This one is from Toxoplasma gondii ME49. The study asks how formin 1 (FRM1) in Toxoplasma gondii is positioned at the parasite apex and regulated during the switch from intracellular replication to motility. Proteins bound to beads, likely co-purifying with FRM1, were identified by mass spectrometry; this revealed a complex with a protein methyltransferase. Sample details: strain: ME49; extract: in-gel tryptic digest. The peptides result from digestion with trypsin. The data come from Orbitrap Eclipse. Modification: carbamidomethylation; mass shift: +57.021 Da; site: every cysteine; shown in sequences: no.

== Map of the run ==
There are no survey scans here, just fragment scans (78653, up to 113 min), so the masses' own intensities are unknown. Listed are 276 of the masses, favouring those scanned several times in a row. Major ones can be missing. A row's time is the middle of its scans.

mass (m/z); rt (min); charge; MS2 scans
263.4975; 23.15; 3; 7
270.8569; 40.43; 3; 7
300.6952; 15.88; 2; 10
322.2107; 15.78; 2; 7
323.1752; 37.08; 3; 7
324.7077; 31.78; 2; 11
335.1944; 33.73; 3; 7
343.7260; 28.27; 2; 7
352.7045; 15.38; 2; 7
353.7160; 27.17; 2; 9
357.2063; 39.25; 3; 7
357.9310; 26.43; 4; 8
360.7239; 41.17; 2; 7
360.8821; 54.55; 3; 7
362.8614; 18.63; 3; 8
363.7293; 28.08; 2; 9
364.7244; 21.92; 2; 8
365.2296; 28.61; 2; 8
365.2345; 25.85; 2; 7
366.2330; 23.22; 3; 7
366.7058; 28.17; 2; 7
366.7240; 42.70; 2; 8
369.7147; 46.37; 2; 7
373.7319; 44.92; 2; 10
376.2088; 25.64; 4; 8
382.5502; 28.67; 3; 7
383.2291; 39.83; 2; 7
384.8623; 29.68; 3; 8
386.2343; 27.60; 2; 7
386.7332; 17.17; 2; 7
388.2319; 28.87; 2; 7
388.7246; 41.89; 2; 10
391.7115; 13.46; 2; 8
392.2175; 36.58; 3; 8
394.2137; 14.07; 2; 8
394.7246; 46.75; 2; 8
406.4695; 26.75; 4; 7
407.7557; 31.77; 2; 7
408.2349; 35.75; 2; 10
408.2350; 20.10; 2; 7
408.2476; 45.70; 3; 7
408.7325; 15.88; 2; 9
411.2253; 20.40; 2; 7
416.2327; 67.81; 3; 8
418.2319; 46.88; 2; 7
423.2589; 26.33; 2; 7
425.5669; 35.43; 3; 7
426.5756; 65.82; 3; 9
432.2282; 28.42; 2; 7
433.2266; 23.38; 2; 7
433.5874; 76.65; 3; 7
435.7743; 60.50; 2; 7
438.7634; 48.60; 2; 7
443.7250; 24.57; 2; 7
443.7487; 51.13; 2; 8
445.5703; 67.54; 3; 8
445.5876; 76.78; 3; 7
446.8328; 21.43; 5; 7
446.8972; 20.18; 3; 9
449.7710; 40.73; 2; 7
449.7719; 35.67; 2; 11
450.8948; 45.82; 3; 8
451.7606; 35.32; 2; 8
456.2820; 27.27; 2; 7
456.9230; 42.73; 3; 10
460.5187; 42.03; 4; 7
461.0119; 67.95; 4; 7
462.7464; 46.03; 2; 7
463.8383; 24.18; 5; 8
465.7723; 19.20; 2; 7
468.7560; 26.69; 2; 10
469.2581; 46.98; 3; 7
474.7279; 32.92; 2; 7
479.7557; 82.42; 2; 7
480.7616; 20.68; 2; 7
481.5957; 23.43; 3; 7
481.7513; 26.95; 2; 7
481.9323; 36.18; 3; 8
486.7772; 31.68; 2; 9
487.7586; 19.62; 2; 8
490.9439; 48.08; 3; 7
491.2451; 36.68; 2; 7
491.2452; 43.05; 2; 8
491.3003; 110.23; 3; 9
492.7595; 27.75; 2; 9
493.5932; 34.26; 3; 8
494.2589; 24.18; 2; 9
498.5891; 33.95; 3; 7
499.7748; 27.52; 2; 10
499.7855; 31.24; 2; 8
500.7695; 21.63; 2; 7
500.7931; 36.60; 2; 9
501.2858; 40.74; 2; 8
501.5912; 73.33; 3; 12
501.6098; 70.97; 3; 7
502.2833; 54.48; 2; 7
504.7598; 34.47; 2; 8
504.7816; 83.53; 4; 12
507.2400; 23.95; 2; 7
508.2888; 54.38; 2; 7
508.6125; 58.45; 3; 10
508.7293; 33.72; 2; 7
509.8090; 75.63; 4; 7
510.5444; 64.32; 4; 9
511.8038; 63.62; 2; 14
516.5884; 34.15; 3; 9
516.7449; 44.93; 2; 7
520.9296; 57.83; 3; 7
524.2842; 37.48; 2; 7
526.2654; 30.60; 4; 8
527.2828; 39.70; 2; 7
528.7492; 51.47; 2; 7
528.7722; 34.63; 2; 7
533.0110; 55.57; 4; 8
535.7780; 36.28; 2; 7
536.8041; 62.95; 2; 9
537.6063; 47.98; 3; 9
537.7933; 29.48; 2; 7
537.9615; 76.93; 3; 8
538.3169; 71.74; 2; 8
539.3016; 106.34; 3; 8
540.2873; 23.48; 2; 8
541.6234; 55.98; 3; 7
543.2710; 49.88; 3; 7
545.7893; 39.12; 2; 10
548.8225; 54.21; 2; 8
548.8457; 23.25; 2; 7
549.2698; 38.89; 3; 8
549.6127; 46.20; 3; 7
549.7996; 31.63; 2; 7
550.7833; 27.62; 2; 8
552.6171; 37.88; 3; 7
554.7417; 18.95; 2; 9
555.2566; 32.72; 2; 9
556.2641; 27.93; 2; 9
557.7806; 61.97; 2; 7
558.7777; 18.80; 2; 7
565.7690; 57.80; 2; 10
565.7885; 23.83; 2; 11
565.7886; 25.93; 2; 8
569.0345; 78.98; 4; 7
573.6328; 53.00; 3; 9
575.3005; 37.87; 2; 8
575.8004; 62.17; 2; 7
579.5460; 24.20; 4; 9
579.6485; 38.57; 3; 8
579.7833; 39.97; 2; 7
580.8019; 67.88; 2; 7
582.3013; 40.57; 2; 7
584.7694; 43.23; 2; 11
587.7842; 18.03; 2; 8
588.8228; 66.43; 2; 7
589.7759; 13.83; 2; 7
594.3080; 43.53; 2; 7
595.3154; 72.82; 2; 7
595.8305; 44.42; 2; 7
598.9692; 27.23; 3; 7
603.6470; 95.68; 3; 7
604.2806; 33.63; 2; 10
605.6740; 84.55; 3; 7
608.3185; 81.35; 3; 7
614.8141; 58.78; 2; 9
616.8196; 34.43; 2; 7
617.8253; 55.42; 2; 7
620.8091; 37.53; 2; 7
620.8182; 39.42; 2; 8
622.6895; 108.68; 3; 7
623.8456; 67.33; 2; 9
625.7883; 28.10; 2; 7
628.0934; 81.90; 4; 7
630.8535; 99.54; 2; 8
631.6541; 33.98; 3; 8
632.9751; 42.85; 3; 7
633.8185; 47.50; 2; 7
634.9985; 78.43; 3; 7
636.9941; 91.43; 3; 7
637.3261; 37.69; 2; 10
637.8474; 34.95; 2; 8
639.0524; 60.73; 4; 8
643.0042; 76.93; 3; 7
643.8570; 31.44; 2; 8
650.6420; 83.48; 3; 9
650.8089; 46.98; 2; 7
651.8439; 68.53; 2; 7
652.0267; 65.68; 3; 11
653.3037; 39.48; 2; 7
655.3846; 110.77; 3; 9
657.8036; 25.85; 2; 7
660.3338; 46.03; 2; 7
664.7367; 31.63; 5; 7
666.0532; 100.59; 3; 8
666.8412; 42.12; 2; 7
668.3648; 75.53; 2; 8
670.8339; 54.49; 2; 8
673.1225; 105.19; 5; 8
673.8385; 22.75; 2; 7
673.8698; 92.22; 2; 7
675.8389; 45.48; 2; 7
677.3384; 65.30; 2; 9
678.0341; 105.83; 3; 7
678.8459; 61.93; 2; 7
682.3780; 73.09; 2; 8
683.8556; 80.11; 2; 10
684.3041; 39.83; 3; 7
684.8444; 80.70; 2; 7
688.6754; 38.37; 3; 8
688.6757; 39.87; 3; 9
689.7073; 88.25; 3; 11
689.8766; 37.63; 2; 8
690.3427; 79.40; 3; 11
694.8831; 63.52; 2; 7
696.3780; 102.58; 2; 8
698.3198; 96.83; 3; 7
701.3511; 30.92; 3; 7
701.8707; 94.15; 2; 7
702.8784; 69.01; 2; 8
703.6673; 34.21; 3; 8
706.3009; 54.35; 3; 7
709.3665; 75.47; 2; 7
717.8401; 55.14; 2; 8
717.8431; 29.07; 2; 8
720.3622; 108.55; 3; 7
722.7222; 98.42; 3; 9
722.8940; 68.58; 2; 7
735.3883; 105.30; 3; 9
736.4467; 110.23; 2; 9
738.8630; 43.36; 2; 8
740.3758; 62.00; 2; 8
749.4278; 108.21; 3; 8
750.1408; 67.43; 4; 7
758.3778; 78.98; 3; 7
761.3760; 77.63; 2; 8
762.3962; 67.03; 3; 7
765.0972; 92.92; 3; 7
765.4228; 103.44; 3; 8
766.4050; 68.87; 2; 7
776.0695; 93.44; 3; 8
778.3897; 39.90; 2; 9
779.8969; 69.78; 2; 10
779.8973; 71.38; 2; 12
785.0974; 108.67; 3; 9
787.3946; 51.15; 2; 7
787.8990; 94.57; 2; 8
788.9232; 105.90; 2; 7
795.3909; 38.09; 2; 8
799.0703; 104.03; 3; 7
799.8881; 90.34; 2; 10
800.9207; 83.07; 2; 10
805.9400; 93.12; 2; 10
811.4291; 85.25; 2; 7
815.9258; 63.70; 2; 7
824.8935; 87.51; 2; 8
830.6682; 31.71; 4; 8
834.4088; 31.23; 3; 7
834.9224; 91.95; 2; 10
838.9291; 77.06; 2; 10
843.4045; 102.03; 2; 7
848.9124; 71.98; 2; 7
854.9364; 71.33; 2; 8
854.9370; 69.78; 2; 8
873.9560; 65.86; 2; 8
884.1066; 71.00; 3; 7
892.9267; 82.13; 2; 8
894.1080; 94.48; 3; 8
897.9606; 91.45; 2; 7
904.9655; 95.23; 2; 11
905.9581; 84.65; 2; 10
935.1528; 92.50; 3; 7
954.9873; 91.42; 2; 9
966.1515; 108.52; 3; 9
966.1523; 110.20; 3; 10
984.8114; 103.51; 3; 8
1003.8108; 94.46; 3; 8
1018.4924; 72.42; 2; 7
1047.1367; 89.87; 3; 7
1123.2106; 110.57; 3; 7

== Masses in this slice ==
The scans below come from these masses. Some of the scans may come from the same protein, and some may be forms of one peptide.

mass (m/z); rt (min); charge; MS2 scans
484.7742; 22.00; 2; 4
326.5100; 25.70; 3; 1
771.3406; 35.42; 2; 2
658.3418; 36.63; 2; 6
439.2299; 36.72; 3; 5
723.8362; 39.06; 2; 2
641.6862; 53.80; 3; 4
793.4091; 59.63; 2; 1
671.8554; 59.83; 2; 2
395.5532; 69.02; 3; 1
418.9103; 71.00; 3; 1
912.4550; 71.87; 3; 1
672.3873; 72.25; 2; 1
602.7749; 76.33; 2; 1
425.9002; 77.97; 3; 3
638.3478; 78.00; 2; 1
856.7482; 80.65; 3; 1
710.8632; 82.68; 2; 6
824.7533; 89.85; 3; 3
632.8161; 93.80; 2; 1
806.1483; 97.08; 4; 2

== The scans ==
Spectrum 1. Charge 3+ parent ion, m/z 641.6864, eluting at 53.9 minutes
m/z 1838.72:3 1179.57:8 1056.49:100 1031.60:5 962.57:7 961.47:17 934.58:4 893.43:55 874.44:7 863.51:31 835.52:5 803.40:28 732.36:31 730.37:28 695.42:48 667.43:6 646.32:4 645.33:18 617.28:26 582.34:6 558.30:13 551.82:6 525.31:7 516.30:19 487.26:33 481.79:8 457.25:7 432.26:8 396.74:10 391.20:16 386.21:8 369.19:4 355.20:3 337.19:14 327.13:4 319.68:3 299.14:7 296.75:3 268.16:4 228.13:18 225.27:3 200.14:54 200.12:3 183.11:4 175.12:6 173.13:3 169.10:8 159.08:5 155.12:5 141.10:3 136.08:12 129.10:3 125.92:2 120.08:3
Candidate sequences: {"RPGASLLPAVSAASSAPASGR": "99%"}
Source protein: Not1 N-terminal domain, CCR4-Not complex component protein (TGME49_233020, A0A125YXV6)
Interpreted peaks: {"695.42": "b7", "487.26": "y5", "732.36": "y8", "863.51": "b9", "803.40": "y9", "516.30": "b11-H2O^2+", "645.33": "y7", "961.47": "y11", "558.30": "y6", "396.74": "b8^2+", "169.10": "PA internal", "481.79": "b10^2+", "432.26": "b9^2+", "962.57": "b10", "525.31": "b11^2+", "874.44": "y10", "175.12": "y1", "551.82": "b12-H2O^2+", "667.43": "a7", "582.34": "b6", "159.08": "AS internal", "1031.60": "b11-H2O", "934.58": "a10", "268.16": "PAV internal", "141.10": "PA-CO internal", "355.20": "PAVS internal"}

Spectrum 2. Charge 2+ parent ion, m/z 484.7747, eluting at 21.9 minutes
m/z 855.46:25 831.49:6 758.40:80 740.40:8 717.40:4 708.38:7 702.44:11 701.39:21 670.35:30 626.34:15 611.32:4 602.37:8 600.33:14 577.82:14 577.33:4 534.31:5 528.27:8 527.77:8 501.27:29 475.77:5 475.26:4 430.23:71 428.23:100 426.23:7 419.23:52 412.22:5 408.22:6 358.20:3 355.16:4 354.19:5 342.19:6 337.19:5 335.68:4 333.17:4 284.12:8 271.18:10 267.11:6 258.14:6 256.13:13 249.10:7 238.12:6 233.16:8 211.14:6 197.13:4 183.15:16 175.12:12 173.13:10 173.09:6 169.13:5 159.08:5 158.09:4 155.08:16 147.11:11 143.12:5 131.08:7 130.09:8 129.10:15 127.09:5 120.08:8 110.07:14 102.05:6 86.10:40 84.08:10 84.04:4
Candidate sequences: {"LPGTVAPGEK": "99%"}
Source protein: Not1 N-terminal domain, CCR4-Not complex component protein (TGME49_233020, A0A125YXV6)
Interpreted peaks: {"428.23": "y9^2+", "758.40": "y8", "430.23": "y4", "419.23": "y9-H2O^2+", "86.10": "imm. L/I", "501.27": "y5", "855.46": "y9", "701.39": "y7", "183.15": "a2", "155.08": "PG internal", "129.10": "y1-H2O", "600.33": "y6", "256.13": "PGT internal", "147.11": "y1", "84.08": "imm. K-NH3", "130.09": "y1-NH3", "740.40": "y8-H2O", "284.12": "PGE internal", "426.23": "PGTVA internal", "131.08": "GT-CO internal", "102.05": "imm. E", "211.14": "b2", "258.14": "y2-H2O", "238.12": "PGT-H2O internal", "342.19": "y7-H2O^2+", "127.09": "PG-CO internal", "412.22": "y4-H2O", "475.77": "p-H2O^2+", "159.08": "GT internal", "333.17": "y3", "355.16": "APGE internal", "84.04": "imm. E-H2O"}

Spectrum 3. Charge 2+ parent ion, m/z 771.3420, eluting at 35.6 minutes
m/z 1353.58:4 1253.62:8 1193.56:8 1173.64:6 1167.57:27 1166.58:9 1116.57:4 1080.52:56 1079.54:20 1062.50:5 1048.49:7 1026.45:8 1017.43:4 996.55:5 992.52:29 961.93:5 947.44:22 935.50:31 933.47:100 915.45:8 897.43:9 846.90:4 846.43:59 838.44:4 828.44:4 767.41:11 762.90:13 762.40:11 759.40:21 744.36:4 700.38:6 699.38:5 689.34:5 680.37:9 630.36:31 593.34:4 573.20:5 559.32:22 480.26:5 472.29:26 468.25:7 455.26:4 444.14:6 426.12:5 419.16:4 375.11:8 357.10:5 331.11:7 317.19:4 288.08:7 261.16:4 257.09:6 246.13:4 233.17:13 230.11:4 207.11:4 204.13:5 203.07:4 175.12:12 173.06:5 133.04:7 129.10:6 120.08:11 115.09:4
Candidate sequences: {"GDDSSFSSEASPTVR": "99%"}
Source protein: EF hand domain-containing protein (TGME49_216620, A0A125YJZ8)
Interpreted peaks: {"933.47": "y9", "846.43": "y8", "630.36": "y6", "1167.57": "y11", "472.29": "y4", "559.32": "y5", "759.40": "y7", "175.12": "y1", "120.08": "imm. F", "375.11": "b4", "915.45": "y9-H2O", "288.08": "b3", "444.14": "b5-H2O", "357.10": "b4-H2O", "173.06": "b2", "203.07": "DS internal", "455.26": "y4-NH3"}

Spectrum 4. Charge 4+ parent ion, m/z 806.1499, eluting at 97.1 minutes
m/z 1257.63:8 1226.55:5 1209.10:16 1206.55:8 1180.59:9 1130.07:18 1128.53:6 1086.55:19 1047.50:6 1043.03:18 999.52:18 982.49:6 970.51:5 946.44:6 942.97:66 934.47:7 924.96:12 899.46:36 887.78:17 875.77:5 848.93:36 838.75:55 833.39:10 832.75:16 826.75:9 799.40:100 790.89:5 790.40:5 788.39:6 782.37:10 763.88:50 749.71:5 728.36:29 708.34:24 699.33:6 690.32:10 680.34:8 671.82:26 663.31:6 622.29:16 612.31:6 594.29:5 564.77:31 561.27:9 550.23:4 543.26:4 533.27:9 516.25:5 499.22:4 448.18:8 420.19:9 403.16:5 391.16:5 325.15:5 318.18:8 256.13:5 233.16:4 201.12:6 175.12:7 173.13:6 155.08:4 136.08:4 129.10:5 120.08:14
Candidate sequences: {"AGDGFLFPGTSSSLSTVAALVDCSQSHRPTR": "99%"}
Source protein: Not1 N-terminal domain, CCR4-Not complex component protein (TGME49_233020, A0A125YXV6)
Interpreted peaks: {"799.40": "y14^2+", "942.97": "y17^2+", "838.75": "y24^3+", "763.88": "y13^2+", "848.93": "y15^2+", "899.46": "y16^2+", "564.77": "y9^2+", "728.36": "y12^2+", "671.82": "y11^2+", "708.34": "b7", "1086.55": "y20^2+", "999.52": "y18^2+", "1043.03": "y19^2+", "1130.07": "y21^2+", "887.78": "y25^3+", "622.29": "y10^2+", "1209.10": "y23^2+", "120.08": "imm. F", "690.32": "b7-H2O", "1180.59": "y22^2+", "420.19": "a5", "561.27": "b6", "533.27": "y14^3+", "1206.55": "b13-H2O", "680.34": "a7", "1257.63": "y24^2+", "448.18": "b5", "318.18": "GFL internal", "934.47": "y17-NH3^2+", "175.12": "y1", "201.12": "SL internal", "788.39": "y30^4+", "173.13": "SL-CO internal", "790.89": "y14-NH3^2+", "790.40": "y14-H2O^2+", "256.13": "PGT internal", "543.26": "b6-H2O", "155.08": "PG internal"}

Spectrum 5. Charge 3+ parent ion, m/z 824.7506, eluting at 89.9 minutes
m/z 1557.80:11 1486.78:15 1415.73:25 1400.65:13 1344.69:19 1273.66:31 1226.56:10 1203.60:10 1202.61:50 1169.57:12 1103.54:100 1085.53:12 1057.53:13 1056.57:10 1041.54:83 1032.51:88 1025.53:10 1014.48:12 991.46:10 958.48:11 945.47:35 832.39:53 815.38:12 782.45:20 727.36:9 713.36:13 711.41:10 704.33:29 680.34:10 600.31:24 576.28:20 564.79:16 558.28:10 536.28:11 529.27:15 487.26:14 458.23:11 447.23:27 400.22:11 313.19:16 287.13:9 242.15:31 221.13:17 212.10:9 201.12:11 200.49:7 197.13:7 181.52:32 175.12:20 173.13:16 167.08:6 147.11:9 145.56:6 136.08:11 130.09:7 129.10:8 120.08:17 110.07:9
Candidate sequences: {"GAIASSASAAQAAAAAVASLQQEGGTGR": "99%"}
Source protein: EF hand domain-containing protein (TGME49_216620, A0A125YJZ8)
Interpreted peaks: {"1103.54": "y11", "1032.51": "y10", "832.39": "y8", "1202.61": "y12", "945.47": "y9", "1273.66": "y13", "242.15": "b3", "704.33": "y7", "447.23": "y5", "1415.73": "y15", "175.12": "y1", "576.28": "y6", "1344.69": "y14", "173.13": "SL-CO internal", "313.19": "b4", "1486.78": "y16", "487.26": "b6", "1057.53": "b13", "1085.53": "y11-H2O", "815.38": "y8-NH3", "1557.80": "y17", "400.22": "b5", "201.12": "SL internal", "558.28": "b7"}

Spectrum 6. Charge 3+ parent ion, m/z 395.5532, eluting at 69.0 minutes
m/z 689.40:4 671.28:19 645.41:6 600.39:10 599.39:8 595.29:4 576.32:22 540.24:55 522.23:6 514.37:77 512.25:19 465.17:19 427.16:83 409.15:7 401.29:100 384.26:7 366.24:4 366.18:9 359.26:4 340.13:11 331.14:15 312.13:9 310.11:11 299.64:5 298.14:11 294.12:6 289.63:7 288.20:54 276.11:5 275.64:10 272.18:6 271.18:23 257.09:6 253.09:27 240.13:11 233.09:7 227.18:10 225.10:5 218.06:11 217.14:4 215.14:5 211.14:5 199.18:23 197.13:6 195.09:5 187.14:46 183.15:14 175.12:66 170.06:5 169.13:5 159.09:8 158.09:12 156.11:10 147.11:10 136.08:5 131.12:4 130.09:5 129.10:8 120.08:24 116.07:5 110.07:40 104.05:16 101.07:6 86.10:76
Candidate sequences: {"SSHDLMLLLR": "99%"}
Source protein: EF hand domain-containing protein (TGME49_216620, A0A125YJZ8)
Interpreted peaks: {"401.29": "y3", "427.16": "b4", "514.37": "y4", "86.10": "imm. L/I", "175.12": "y1", "540.24": "b5", "288.20": "y2", "110.07": "imm. H", "253.09": "HD internal", "271.18": "y2-NH3", "199.18": "LL-CO internal", "671.28": "b6", "512.25": "a5", "104.05": "imm. M", "158.09": "y1-NH3", "340.13": "SHD internal", "227.18": "LL internal", "366.18": "HDL internal", "312.13": "b3", "409.15": "b4-H2O", "384.26": "y3-NH3", "522.23": "b5-H2O", "645.41": "y5", "294.12": "b3-H2O", "225.10": "SH internal"}

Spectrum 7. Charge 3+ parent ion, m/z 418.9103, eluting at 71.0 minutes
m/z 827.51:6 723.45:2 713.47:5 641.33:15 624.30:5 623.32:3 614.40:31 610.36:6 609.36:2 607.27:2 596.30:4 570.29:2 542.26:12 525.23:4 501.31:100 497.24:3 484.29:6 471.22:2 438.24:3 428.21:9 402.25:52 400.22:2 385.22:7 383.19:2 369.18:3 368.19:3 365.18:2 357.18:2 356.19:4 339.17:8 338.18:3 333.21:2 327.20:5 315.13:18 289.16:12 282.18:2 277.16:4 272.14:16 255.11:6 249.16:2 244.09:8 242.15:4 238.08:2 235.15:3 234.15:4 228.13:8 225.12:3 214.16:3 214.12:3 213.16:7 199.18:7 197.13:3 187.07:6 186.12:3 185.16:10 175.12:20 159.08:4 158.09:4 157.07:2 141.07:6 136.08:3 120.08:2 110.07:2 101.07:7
Candidate sequences: {"ADQLNVLVLNR": "99%"}
Source protein: Ribosomal protein RPL32 (RPL32, A0A125YTP4)
Interpreted peaks: {"501.31": "y4", "402.25": "y3", "614.40": "y5", "175.12": "y1", "315.13": "b3", "272.14": "y2-NH3", "641.33": "b6", "542.26": "b5", "289.16": "y2", "185.16": "VL-CO internal", "428.21": "b4", "244.09": "DQ internal", "228.13": "LN internal", "385.22": "y3-NH3", "213.16": "VL internal", "101.07": "imm. Q", "484.29": "y4-NH3", "827.51": "y7", "187.07": "b2", "327.20": "LNV internal", "624.30": "b6-NH3", "713.47": "y6", "525.23": "b5-NH3", "356.19": "QLN internal", "158.09": "y1-NH3", "242.15": "QL internal", "159.08": "a2", "186.12": "NV-CO internal", "214.12": "NV internal", "623.32": "b6-H2O", "214.16": "QL-CO internal", "400.22": "a4", "357.18": "DQL internal", "471.22": "DQLN internal"}

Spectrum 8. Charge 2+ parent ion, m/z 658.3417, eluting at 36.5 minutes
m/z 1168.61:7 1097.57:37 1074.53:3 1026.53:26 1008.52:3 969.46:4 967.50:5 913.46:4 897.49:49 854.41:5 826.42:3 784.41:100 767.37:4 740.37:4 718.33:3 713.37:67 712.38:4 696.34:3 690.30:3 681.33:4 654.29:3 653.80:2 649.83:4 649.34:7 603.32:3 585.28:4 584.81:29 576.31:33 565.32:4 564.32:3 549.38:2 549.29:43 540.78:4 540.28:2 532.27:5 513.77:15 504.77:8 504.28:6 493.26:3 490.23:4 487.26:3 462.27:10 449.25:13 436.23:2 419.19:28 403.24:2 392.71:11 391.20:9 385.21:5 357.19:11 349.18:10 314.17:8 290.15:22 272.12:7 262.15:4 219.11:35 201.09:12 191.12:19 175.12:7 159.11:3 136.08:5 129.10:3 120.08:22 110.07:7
Candidate sequences: {"FAAEIAHNISSR": "99%"}
Source protein: Ribosomal protein RPL32 (RPL32, A0A125YTP4)
Interpreted peaks: {"784.41": "y7", "713.37": "y6", "897.49": "y8", "549.29": "y10^2+", "1097.57": "y10", "219.11": "b2", "576.31": "y5", "584.81": "y11^2+", "419.19": "b4", "1026.53": "y9", "290.15": "b3", "120.08": "imm. F", "191.12": "a2", "513.77": "y9^2+", "449.25": "y8^2+", "201.09": "AE internal", "357.19": "y6^2+", "392.71": "y7^2+", "349.18": "y3", "462.27": "y4", "391.20": "a4", "504.77": "y9-H2O^2+", "314.17": "AEI internal", "110.07": "imm. H", "649.34": "p-H2O^2+", "175.12": "y1", "1168.61": "y11", "272.12": "AAE internal", "504.28": "a5", "532.27": "b5", "967.50": "b9", "385.21": "AAEI internal", "854.41": "b8", "740.37": "b7", "767.37": "y7-NH3", "649.83": "p-NH3^2+", "712.38": "a7", "262.15": "y2", "540.78": "y10-NH3^2+", "1008.52": "y9-H2O", "696.34": "y6-NH3", "603.32": "b6", "826.42": "a8", "436.23": "IAHN internal", "540.28": "y10-H2O^2+"}

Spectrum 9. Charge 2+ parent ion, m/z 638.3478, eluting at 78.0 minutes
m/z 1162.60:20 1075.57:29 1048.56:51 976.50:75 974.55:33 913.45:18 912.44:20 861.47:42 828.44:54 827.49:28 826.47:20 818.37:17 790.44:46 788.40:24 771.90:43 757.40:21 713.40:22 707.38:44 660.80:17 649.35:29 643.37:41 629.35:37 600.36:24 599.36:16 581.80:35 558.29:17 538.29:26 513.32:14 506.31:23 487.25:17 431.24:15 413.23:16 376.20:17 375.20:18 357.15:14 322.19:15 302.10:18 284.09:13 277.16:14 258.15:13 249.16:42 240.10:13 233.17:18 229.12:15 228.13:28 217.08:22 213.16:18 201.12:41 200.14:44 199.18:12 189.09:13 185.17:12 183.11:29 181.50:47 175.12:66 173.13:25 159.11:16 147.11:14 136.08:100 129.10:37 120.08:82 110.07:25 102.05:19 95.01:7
Candidate sequences: {"LSVDAFHAFIR": "99%"}
Source protein: EF hand domain-containing protein (TGME49_216620, A0A125YJZ8)
Interpreted peaks: {"120.08": "imm. F", "976.50": "y8", "175.12": "y1", "790.44": "y6", "861.47": "y7", "643.37": "y5", "201.12": "b2", "629.35": "p-H2O^2+", "581.80": "y10^2+", "183.11": "b2-H2O", "1075.57": "y9", "538.29": "y9^2+", "173.13": "a2", "110.07": "imm. H", "506.31": "y4", "1162.60": "y10", "322.19": "y5^2+", "431.24": "y7^2+"}

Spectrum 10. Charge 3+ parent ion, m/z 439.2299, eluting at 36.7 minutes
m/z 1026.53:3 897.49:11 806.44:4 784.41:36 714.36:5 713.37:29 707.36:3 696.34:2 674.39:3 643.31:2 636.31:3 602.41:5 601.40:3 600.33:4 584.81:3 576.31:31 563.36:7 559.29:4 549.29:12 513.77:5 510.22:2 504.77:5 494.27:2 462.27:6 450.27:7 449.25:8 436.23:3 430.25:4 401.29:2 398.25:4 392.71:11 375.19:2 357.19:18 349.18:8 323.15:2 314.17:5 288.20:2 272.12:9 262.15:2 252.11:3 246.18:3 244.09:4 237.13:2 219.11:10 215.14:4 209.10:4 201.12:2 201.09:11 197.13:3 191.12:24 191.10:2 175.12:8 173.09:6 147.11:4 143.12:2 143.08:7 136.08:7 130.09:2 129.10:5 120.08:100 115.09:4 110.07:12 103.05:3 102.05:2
The same neutral mass as scan 8, at another charge and at about the same time. Recurring here: that scan's y7, y7^2+, y8, y8^2+, y9, y9^2+, y10^2+ and y11^2+.
Candidate sequences: {"FAAEIAHNISSR": "99%"}
Source protein: Ribosomal protein RPL32 (RPL32, A0A125YTP4)
Interpreted peaks: {"120.08": "imm. F", "784.41": "y7", "576.31": "y5", "713.37": "y6", "191.12": "a2", "357.19": "y6^2+", "110.07": "imm. H", "549.29": "y10^2+", "201.09": "AE internal", "897.49": "y8", "392.71": "y7^2+", "219.11": "b2", "272.12": "AAE internal", "349.18": "y3", "449.25": "y8^2+", "175.12": "y1", "143.08": "AA internal", "462.27": "y4", "173.09": "AE-CO internal", "504.77": "y9-H2O^2+", "513.77": "y9^2+", "314.17": "AEI internal", "209.10": "AH internal", "115.09": "AA-CO internal", "559.29": "y5-NH3", "584.81": "y11^2+", "436.23": "IAHN internal", "252.11": "HN internal", "1026.53": "y9", "696.34": "y6-NH3", "262.15": "y2", "102.05": "imm. E", "201.12": "IS internal", "323.15": "AHN internal"}

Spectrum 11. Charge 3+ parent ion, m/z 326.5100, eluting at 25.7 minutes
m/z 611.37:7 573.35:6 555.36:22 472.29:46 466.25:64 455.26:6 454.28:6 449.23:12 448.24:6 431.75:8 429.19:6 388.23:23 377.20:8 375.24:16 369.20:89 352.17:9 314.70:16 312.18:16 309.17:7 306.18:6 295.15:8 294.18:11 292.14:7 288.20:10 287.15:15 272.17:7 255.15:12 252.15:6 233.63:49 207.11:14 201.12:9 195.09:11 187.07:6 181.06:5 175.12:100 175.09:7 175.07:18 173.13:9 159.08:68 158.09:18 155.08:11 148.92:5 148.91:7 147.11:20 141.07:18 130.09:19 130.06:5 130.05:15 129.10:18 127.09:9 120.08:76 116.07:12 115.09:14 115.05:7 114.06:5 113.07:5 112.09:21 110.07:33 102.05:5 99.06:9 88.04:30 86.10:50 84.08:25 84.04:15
Candidate sequences: {"DSFRPSLR": "99%"}
Source protein: EF hand domain-containing protein (TGME49_216620, A0A125YJZ8)
Interpreted peaks: {"175.12": "y1", "120.08": "imm. F", "86.10": "imm. L/I", "472.29": "y4", "88.04": "a1", "388.23": "y6^2+", "112.09": "imm. R-NH3", "158.09": "y1-NH3", "175.07": "a2", "375.24": "y3", "314.70": "y5^2+", "288.20": "y2", "431.75": "y7^2+", "611.37": "y5-NH3", "455.26": "y4-NH3", "306.18": "y5-NH3^2+", "454.28": "y4-H2O"}

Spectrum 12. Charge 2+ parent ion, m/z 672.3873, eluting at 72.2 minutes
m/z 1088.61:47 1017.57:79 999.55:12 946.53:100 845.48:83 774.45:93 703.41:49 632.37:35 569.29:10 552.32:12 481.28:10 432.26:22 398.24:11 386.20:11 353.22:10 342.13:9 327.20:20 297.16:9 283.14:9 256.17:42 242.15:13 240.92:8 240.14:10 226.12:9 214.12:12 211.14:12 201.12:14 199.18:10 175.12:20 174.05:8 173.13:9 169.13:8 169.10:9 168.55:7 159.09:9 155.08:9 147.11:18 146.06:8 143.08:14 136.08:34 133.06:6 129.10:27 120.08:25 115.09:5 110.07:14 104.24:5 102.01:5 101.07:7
Candidate sequences: {"AALAATAAASLGSLR": "99%"}
Source protein: EF hand domain-containing protein (TGME49_216620, A0A125YJZ8)
Interpreted peaks: {"946.53": "y10", "774.45": "y8", "845.48": "y9", "1017.57": "y11", "703.41": "y7", "1088.61": "y12", "256.17": "b3", "632.37": "y6", "432.26": "y4", "175.12": "y1", "327.20": "b4", "143.08": "b2", "201.12": "SL internal", "999.55": "y11-H2O", "214.12": "AAA internal", "552.32": "b7-H2O", "398.24": "b5", "481.28": "b6-H2O", "173.13": "SL-CO internal", "115.09": "a2"}

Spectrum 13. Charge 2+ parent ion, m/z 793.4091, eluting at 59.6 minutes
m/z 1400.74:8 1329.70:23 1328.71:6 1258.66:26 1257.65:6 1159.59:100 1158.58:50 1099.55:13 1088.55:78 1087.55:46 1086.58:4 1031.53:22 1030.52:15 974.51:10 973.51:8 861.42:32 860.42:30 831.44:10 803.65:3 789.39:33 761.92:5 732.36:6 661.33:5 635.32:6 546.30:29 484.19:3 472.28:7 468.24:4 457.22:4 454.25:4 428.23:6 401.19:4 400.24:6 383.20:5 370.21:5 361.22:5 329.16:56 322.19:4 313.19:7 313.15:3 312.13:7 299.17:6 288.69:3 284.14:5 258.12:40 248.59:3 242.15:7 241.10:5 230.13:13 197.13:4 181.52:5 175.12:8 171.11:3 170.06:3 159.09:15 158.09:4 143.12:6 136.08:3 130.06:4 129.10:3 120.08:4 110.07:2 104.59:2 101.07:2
Candidate sequences: {"WAAVAGGLAGADGQSVR": "99%"}
Source protein: Not1 N-terminal domain, CCR4-Not complex component protein (TGME49_233020, A0A125YXV6)
Interpreted peaks: {"329.16": "b3", "1158.58": "y13", "1087.55": "y12", "258.12": "b2", "789.39": "y8", "861.42": "y9 M+1", "860.42": "y9", "546.30": "y5", "159.09": "imm. W", "1030.52": "y11", "230.13": "a2", "974.51": "y10 M+1", "973.51": "y10", "175.12": "y1", "242.15": "AAV internal", "313.19": "AAVA internal", "428.23": "b4", "732.36": "y7", "143.12": "AV-CO internal", "1328.71": "y15", "1257.65": "y14", "299.17": "AVAG internal", "361.22": "y3", "661.33": "y6", "158.09": "y1-NH3", "171.11": "AV internal", "101.07": "imm. Q"}

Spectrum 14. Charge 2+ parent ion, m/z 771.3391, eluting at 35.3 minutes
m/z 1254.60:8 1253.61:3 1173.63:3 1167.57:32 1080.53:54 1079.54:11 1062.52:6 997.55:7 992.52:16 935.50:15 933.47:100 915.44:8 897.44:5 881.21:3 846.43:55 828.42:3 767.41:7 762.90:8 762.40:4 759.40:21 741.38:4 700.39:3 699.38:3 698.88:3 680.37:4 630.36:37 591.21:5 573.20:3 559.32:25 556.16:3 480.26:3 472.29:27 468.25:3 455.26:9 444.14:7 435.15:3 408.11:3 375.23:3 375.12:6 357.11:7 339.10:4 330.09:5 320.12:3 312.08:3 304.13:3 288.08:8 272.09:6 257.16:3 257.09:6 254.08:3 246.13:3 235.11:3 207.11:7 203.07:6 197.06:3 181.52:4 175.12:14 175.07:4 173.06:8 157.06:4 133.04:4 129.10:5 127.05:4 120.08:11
The same precursor as scan 3 and at about the same time. Recurring here: scan 3's y1, y4, y5, y6, y7, y8, y9 and y11.
Candidate sequences: {"GDDSSFSSEASPTVR": "99%"}
Source protein: EF hand domain-containing protein (TGME49_216620, A0A125YJZ8)
Interpreted peaks: {"933.47": "y9", "846.43": "y8", "1080.53": "y10", "630.36": "y6", "1167.57": "y11", "472.29": "y4", "559.32": "y5", "759.40": "y7", "175.12": "y1", "120.08": "imm. F", "455.26": "y4-NH3", "1254.60": "y12", "173.06": "b2", "288.08": "b3", "357.11": "b4-H2O", "444.14": "b5-H2O", "207.11": "SF-CO internal", "203.07": "DS internal", "375.12": "b4", "1062.52": "y10-H2O", "591.21": "b6-H2O", "157.06": "SS-H2O internal", "175.07": "SS internal", "235.11": "SF internal", "257.16": "y2-NH3", "375.23": "y3", "828.42": "y8-H2O"}

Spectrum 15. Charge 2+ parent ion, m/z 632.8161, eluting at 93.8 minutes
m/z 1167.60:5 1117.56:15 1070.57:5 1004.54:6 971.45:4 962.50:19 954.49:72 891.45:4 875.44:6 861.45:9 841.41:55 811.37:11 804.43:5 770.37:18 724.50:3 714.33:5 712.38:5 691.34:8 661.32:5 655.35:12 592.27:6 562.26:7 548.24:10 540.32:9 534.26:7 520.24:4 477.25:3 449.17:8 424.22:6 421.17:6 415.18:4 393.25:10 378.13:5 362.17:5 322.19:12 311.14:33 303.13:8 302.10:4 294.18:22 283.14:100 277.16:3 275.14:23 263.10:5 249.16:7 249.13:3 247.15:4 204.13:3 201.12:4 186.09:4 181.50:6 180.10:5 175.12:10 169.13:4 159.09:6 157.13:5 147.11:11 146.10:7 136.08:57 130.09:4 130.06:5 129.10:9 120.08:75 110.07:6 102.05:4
Candidate sequences: {"FYLADDFVFK": "99%"}
Source protein: EF hand domain-containing protein (TGME49_216620, A0A125YJZ8)
Interpreted peaks: {"283.14": "a2", "120.08": "imm. F", "954.49": "y8", "136.08": "imm. Y", "841.41": "y7", "311.14": "b2", "294.18": "y2", "770.37": "y6", "1117.56": "y9", "655.35": "y5", "147.11": "y1", "393.25": "y3", "540.32": "y4", "129.10": "y1-H2O", "449.17": "ADDF internal", "592.27": "b5-H2O", "424.22": "b3", "362.17": "DFV internal", "263.10": "DF internal", "378.13": "DDF internal", "971.45": "b8", "415.18": "LADD internal", "247.15": "FV internal", "130.09": "y1-NH3", "477.25": "b4-H2O", "277.16": "y2-NH3"}

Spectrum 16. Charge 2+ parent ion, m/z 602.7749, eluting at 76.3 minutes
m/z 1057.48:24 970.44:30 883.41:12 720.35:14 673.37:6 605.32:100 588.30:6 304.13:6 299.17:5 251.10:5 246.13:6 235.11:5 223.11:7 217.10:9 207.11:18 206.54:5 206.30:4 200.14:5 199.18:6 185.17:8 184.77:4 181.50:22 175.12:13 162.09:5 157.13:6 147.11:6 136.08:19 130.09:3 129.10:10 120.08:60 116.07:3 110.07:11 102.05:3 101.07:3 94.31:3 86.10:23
Candidate sequences: {"FSSYDPWFR": "99%"}
Source protein: EF hand domain-containing protein (TGME49_216620, A0A125YJZ8)
Interpreted peaks: {"605.32": "y4", "120.08": "imm. F", "970.44": "y7", "1057.48": "y8", "136.08": "imm. Y", "207.11": "a2", "720.35": "y5", "175.12": "y1", "883.41": "y6", "217.10": "b2-H2O", "223.11": "SY-CO internal", "304.13": "b3-H2O", "235.11": "b2", "251.10": "SY internal"}

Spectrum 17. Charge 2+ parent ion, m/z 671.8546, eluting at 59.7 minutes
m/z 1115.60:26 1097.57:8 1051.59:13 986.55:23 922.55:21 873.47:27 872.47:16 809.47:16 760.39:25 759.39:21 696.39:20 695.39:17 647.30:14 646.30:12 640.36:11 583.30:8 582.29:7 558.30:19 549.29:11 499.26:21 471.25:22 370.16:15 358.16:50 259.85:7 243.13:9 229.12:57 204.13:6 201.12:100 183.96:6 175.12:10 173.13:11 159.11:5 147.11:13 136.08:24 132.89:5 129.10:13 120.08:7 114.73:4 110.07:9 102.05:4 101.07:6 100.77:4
Candidate sequences: {"DIELLLM(ox)HNTK": "99%"}
Source protein: Ribosomal protein RPL32 (RPL32, A0A125YTP4)
Interpreted peaks: {"201.12": "a2", "229.12": "b2", "358.16": "b3", "471.25": "b4", "759.39": "y6", "499.26": "y4", "695.39": "y6-CH4SO", "872.47": "y7", "147.11": "y1", "129.10": "y1-H2O", "646.30": "y5", "549.29": "y9-NH3^2+", "110.07": "imm. H", "243.13": "IE internal", "1097.57": "y9-NH3", "102.05": "imm. E"}

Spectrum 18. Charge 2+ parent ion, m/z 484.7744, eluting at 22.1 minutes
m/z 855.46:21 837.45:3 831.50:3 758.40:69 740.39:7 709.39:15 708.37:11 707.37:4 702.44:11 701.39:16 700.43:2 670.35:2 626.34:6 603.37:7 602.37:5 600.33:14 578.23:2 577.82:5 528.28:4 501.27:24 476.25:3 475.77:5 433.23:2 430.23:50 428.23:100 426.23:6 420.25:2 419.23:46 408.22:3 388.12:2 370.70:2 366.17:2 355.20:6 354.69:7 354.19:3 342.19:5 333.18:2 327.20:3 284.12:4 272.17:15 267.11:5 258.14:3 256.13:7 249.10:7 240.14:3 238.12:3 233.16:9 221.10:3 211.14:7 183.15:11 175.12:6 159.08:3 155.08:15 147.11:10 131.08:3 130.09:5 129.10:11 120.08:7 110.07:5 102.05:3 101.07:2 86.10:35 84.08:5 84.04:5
The same precursor as scan 2 and at about the same time. Shared peaks include scan 2's y1, y3, y4, y5, y6, y8, y9 and y9^2+.
Candidate sequences: {"LPGTVAPGEK": "99%"}
Source protein: Not1 N-terminal domain, CCR4-Not complex component protein (TGME49_233020, A0A125YXV6)
Interpreted peaks: {"428.23": "y9^2+", "758.40": "y8", "430.23": "y4", "419.23": "y9-H2O^2+", "86.10": "imm. L/I", "501.27": "y5", "855.46": "y9", "155.08": "PG internal", "600.33": "y6", "129.10": "y1-H2O", "183.15": "a2", "147.11": "y1", "256.13": "PGT internal", "740.39": "y8-H2O", "211.14": "b2", "426.23": "PGTVA internal", "355.20": "PGTV internal", "84.08": "imm. K-NH3", "130.09": "y1-NH3", "342.19": "y7-H2O^2+", "84.04": "imm. E-H2O", "475.77": "p-H2O^2+", "284.12": "PGE internal", "102.05": "imm. E", "131.08": "GT-CO internal", "238.12": "PGT-H2O internal", "837.45": "y9-H2O", "159.08": "GT internal", "258.14": "y2-H2O", "370.70": "y8-H2O^2+", "333.18": "y3"}

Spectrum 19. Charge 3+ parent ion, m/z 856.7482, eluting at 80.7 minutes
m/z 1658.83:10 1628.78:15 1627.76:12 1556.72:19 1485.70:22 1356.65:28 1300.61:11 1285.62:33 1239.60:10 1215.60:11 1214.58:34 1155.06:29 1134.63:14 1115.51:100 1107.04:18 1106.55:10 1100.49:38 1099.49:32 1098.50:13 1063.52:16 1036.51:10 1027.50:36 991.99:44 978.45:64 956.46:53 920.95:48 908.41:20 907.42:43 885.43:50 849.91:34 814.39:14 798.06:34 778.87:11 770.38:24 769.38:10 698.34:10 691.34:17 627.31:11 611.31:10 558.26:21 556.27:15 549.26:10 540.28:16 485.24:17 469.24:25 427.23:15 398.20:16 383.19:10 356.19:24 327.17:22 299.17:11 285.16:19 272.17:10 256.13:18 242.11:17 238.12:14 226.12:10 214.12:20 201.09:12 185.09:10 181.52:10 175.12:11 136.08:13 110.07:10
Candidate sequences: {"ASTPSAAAAAAAAAEAAVHASEASSSSPR": "99%"}
Source protein: EF hand domain-containing protein (TGME49_216620, A0A125YJZ8)
Interpreted peaks: {"1115.51": "y11", "978.45": "y10", "956.46": "y21^2+", "885.43": "y19^2+", "920.95": "y20^2+", "991.99": "y22^2+", "907.42": "y9", "1027.50": "y23^2+", "1214.58": "y12", "849.91": "y18^2+", "1285.62": "y13", "1155.06": "y26^2+", "1356.65": "y14", "469.24": "PSAAAA internal", "770.38": "y26^3+", "327.17": "PSAA internal", "1485.70": "y15", "558.26": "y11^2+", "214.12": "AAA internal", "285.16": "AAAA internal", "1556.72": "y16", "1107.04": "y25^2+ M+1", "256.13": "PSA internal", "691.34": "y7", "242.11": "b3-H2O", "398.20": "PSAAA internal", "814.39": "y17^2+", "238.12": "PSA-H2O internal", "1098.50": "y11-NH3", "1627.76": "y17", "201.09": "AE internal", "175.12": "y1", "778.87": "y16^2+", "110.07": "imm. H", "549.26": "y11-H2O^2+", "272.17": "y2", "1106.55": "y25^2+", "185.09": "PS internal"}

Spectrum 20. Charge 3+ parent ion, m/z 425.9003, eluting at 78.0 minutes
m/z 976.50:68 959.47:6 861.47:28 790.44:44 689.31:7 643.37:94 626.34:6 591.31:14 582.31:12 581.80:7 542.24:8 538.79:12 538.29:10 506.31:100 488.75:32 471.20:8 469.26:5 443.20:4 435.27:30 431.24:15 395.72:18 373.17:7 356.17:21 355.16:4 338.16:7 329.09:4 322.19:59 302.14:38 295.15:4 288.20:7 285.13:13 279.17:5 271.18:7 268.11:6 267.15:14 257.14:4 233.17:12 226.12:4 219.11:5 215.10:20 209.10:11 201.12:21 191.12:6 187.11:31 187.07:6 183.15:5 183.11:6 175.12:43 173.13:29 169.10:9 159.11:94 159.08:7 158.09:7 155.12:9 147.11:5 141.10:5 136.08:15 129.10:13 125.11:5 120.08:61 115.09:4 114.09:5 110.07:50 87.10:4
Same neutral mass as scan 9, at another charge and at about the same time. Shared peaks include scan 9's y5, y5^2+, y6, y7, y7^2+, y8, y9^2+ and y10^2+.
Candidate sequences: {"LSVDAFHAFIR": "99%"}
Source protein: EF hand domain-containing protein (TGME49_216620, A0A125YJZ8)
Interpreted peaks: {"506.31": "y4", "159.11": "SV-CO internal", "643.37": "y5", "976.50": "y8", "120.08": "imm. F", "322.19": "y5^2+", "110.07": "imm. H", "790.44": "y6", "175.12": "y1", "302.14": "SVD internal", "488.75": "y8^2+", "187.11": "SV internal", "435.27": "y3", "173.13": "a2", "861.47": "y7", "201.12": "b2", "356.17": "AFH internal", "215.10": "VD internal", "395.72": "y6^2+", "431.24": "y7^2+", "285.13": "FH internal", "538.79": "y9^2+ M+1", "209.10": "HA internal", "538.29": "y9^2+", "169.10": "SV-H2O internal", "471.20": "DAFH internal", "581.80": "y10^2+", "288.20": "y2", "158.09": "y1-NH3", "271.18": "y2-NH3", "373.17": "SVDA internal", "159.08": "DA-CO internal", "191.12": "AF-CO internal", "187.07": "DA internal", "183.11": "b2-H2O", "626.34": "y5-NH3", "959.47": "y8-NH3", "219.11": "AF internal", "469.26": "HAFI internal", "257.14": "FH-CO internal"}

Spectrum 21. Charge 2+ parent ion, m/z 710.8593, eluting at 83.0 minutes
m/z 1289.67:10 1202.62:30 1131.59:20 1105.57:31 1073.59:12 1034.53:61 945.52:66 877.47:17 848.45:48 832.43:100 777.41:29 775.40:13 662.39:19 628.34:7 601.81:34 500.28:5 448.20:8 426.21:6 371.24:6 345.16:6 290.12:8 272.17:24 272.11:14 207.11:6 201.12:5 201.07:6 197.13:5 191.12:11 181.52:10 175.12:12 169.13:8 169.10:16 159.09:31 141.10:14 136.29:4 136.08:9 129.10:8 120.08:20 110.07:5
Candidate sequences: {"MSAWLGFQEVPR": "99%"}
Source protein: EF hand domain-containing protein (TGME49_216620, A0A125YJZ8)
Interpreted peaks: {"832.43": "y7", "945.52": "y8", "601.81": "y10^2+", "159.09": "imm. W", "1202.62": "y10", "272.17": "y2", "1131.59": "y9", "120.08": "imm. F", "272.11": "b3-H2O", "775.40": "y6", "175.12": "y1", "1289.67": "y11", "169.13": "VP-CO internal", "290.12": "b3", "628.34": "y5", "371.24": "y3", "345.16": "SAW internal", "201.07": "b2-H2O", "500.28": "y4", "197.13": "VP internal"}

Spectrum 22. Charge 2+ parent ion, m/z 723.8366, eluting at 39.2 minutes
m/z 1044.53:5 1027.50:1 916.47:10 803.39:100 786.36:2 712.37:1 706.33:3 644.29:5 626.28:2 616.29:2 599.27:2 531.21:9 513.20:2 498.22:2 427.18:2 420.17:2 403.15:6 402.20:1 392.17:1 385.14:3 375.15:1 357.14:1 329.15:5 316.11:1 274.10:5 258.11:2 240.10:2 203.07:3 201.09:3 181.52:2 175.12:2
Candidate sequences: {"SDAEQIPGGSICGR": "99%"}
Source protein: Not1 N-terminal domain, CCR4-Not complex component protein (TGME49_233020, A0A125YXV6)
Interpreted peaks: {"803.39": "y8", "916.47": "y9", "531.21": "b5", "403.15": "b4", "329.15": "AEQ internal", "1044.53": "y10", "644.29": "b6", "274.10": "b3", "706.33": "y7", "201.09": "AE internal", "385.14": "b4-H2O", "203.07": "b2", "513.20": "b5-H2O", "616.29": "a6", "786.36": "y8-NH3", "626.28": "b6-H2O", "240.10": "EQ-H2O internal", "258.11": "EQ internal", "175.12": "y1", "402.20": "y8^2+", "375.15": "y3-NH3", "1027.50": "y10-NH3", "392.17": "y3", "316.11": "DAE internal"}

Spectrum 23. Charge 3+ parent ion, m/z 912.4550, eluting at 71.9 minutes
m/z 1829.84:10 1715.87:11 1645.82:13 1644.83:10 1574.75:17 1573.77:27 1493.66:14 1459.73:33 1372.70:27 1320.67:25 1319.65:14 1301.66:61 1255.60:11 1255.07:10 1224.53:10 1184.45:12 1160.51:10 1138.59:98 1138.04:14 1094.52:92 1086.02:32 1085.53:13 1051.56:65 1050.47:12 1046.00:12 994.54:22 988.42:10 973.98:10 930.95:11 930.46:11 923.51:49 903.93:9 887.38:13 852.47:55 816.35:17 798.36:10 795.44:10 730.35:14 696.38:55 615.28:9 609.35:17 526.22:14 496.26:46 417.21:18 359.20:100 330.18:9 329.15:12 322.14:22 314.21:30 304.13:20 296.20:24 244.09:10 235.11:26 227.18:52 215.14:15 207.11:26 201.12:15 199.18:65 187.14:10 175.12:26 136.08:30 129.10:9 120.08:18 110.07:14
Candidate sequences: {"LLSFSPGSSGSAANSAYSGAAGVSLHPSR": "99%"}
Source protein: EF hand domain-containing protein (TGME49_216620, A0A125YJZ8)
Interpreted peaks: {"359.20": "y3", "1138.59": "y12", "1094.52": "y24^2+", "199.18": "a2", "1051.56": "y11", "1301.66": "y13", "696.38": "y6", "852.47": "y8", "227.18": "b2", "923.51": "y9", "496.26": "y4", "1459.73": "y15", "1086.02": "y24-NH3^2+", "136.08": "imm. Y", "314.21": "b3", "1573.77": "y16", "1372.70": "y14", "235.11": "SF internal", "175.12": "y1", "207.11": "SF-CO internal", "296.20": "b3-H2O", "994.54": "y10", "322.14": "SFS internal", "304.13": "SFS-H2O internal", "120.08": "imm. F", "609.35": "y5", "201.12": "LS internal", "1138.04": "y25^2+", "110.07": "imm. H", "1085.53": "y24-H2O^2+", "1046.00": "y23^2+", "329.15": "SPGS internal", "930.46": "y20^2+", "1715.87": "y18", "795.44": "y7", "1644.83": "y17", "973.98": "y21^2+"}

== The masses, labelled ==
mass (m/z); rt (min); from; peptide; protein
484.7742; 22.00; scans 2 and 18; LPGTVAPGEK; Not1 N-terminal domain, CCR4-Not complex component protein (A0A125YXV6)
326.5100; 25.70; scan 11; DSFRPSLR; EF hand domain-containing protein (A0A125YJZ8)
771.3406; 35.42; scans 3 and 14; GDDSSFSSEASPTVR; EF hand domain-containing protein (A0A125YJZ8)
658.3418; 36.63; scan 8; FAAEIAHNISSR; RPL32
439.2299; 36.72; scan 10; FAAEIAHNISSR; RPL32
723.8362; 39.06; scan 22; SDAEQIPGGSICGR; Not1 N-terminal domain, CCR4-Not complex component protein (A0A125YXV6)
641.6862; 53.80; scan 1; RPGASLLPAVSAASSAPASGR; Not1 N-terminal domain, CCR4-Not complex component protein (A0A125YXV6)
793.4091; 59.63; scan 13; WAAVAGGLAGADGQSVR; Not1 N-terminal domain, CCR4-Not complex component protein (A0A125YXV6)
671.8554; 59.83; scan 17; DIELLLM(ox)HNTK; RPL32
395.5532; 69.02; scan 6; SSHDLMLLLR; EF hand domain-containing protein (A0A125YJZ8)
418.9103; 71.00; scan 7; ADQLNVLVLNR; RPL32
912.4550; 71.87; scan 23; LLSFSPGSSGSAANSAYSGAAGVSLHPSR; EF hand domain-containing protein (A0A125YJZ8)
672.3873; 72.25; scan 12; AALAATAAASLGSLR; EF hand domain-containing protein (A0A125YJZ8)
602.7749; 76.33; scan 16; FSSYDPWFR; EF hand domain-containing protein (A0A125YJZ8)
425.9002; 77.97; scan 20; LSVDAFHAFIR; EF hand domain-containing protein (A0A125YJZ8)
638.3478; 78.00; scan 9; LSVDAFHAFIR; EF hand domain-containing protein (A0A125YJZ8)
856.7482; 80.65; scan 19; ASTPSAAAAAAAAAEAAVHASEASSSSPR; EF hand domain-containing protein (A0A125YJZ8)
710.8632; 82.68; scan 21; MSAWLGFQEVPR; EF hand domain-containing protein (A0A125YJZ8)
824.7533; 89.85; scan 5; GAIASSASAAQAAAAAVASLQQEGGTGR; EF hand domain-containing protein (A0A125YJZ8)
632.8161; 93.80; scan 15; FYLADDFVFK; EF hand domain-containing protein (A0A125YJZ8)
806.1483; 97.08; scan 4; AGDGFLFPGTSSSLSTVAALVDCSQSHRPTR; Not1 N-terminal domain, CCR4-Not complex component protein (A0A125YXV6)

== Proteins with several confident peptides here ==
- Scans 1, 2, 4, 13, 18 and 22: 5 peptides of Not1 N-terminal domain, CCR4-Not complex component protein (TGME49_233020, A0A125YXV6). These scans cover residues 294-303, 436-473 and 591-635 of its 778 residues.
- Scans 3, 5, 6, 9, 11, 12, 14, 15, 16, 19, 20, 21 and 23: 11 peptides of EF hand domain-containing protein (TGME49_216620, A0A125YJZ8). These scans cover residues 45-73, 97-125, 136-163, 166-173, 207-221, 377-388, 408-426, 431-440, 467-477 and 582-596 of its 3700 residues.
- Scans 7, 8, 10 and 17: 3 peptides of Ribosomal protein RPL32 (RPL32, A0A125YTP4). These scans cover residues 83-105 and 114-124 of its 134 residues.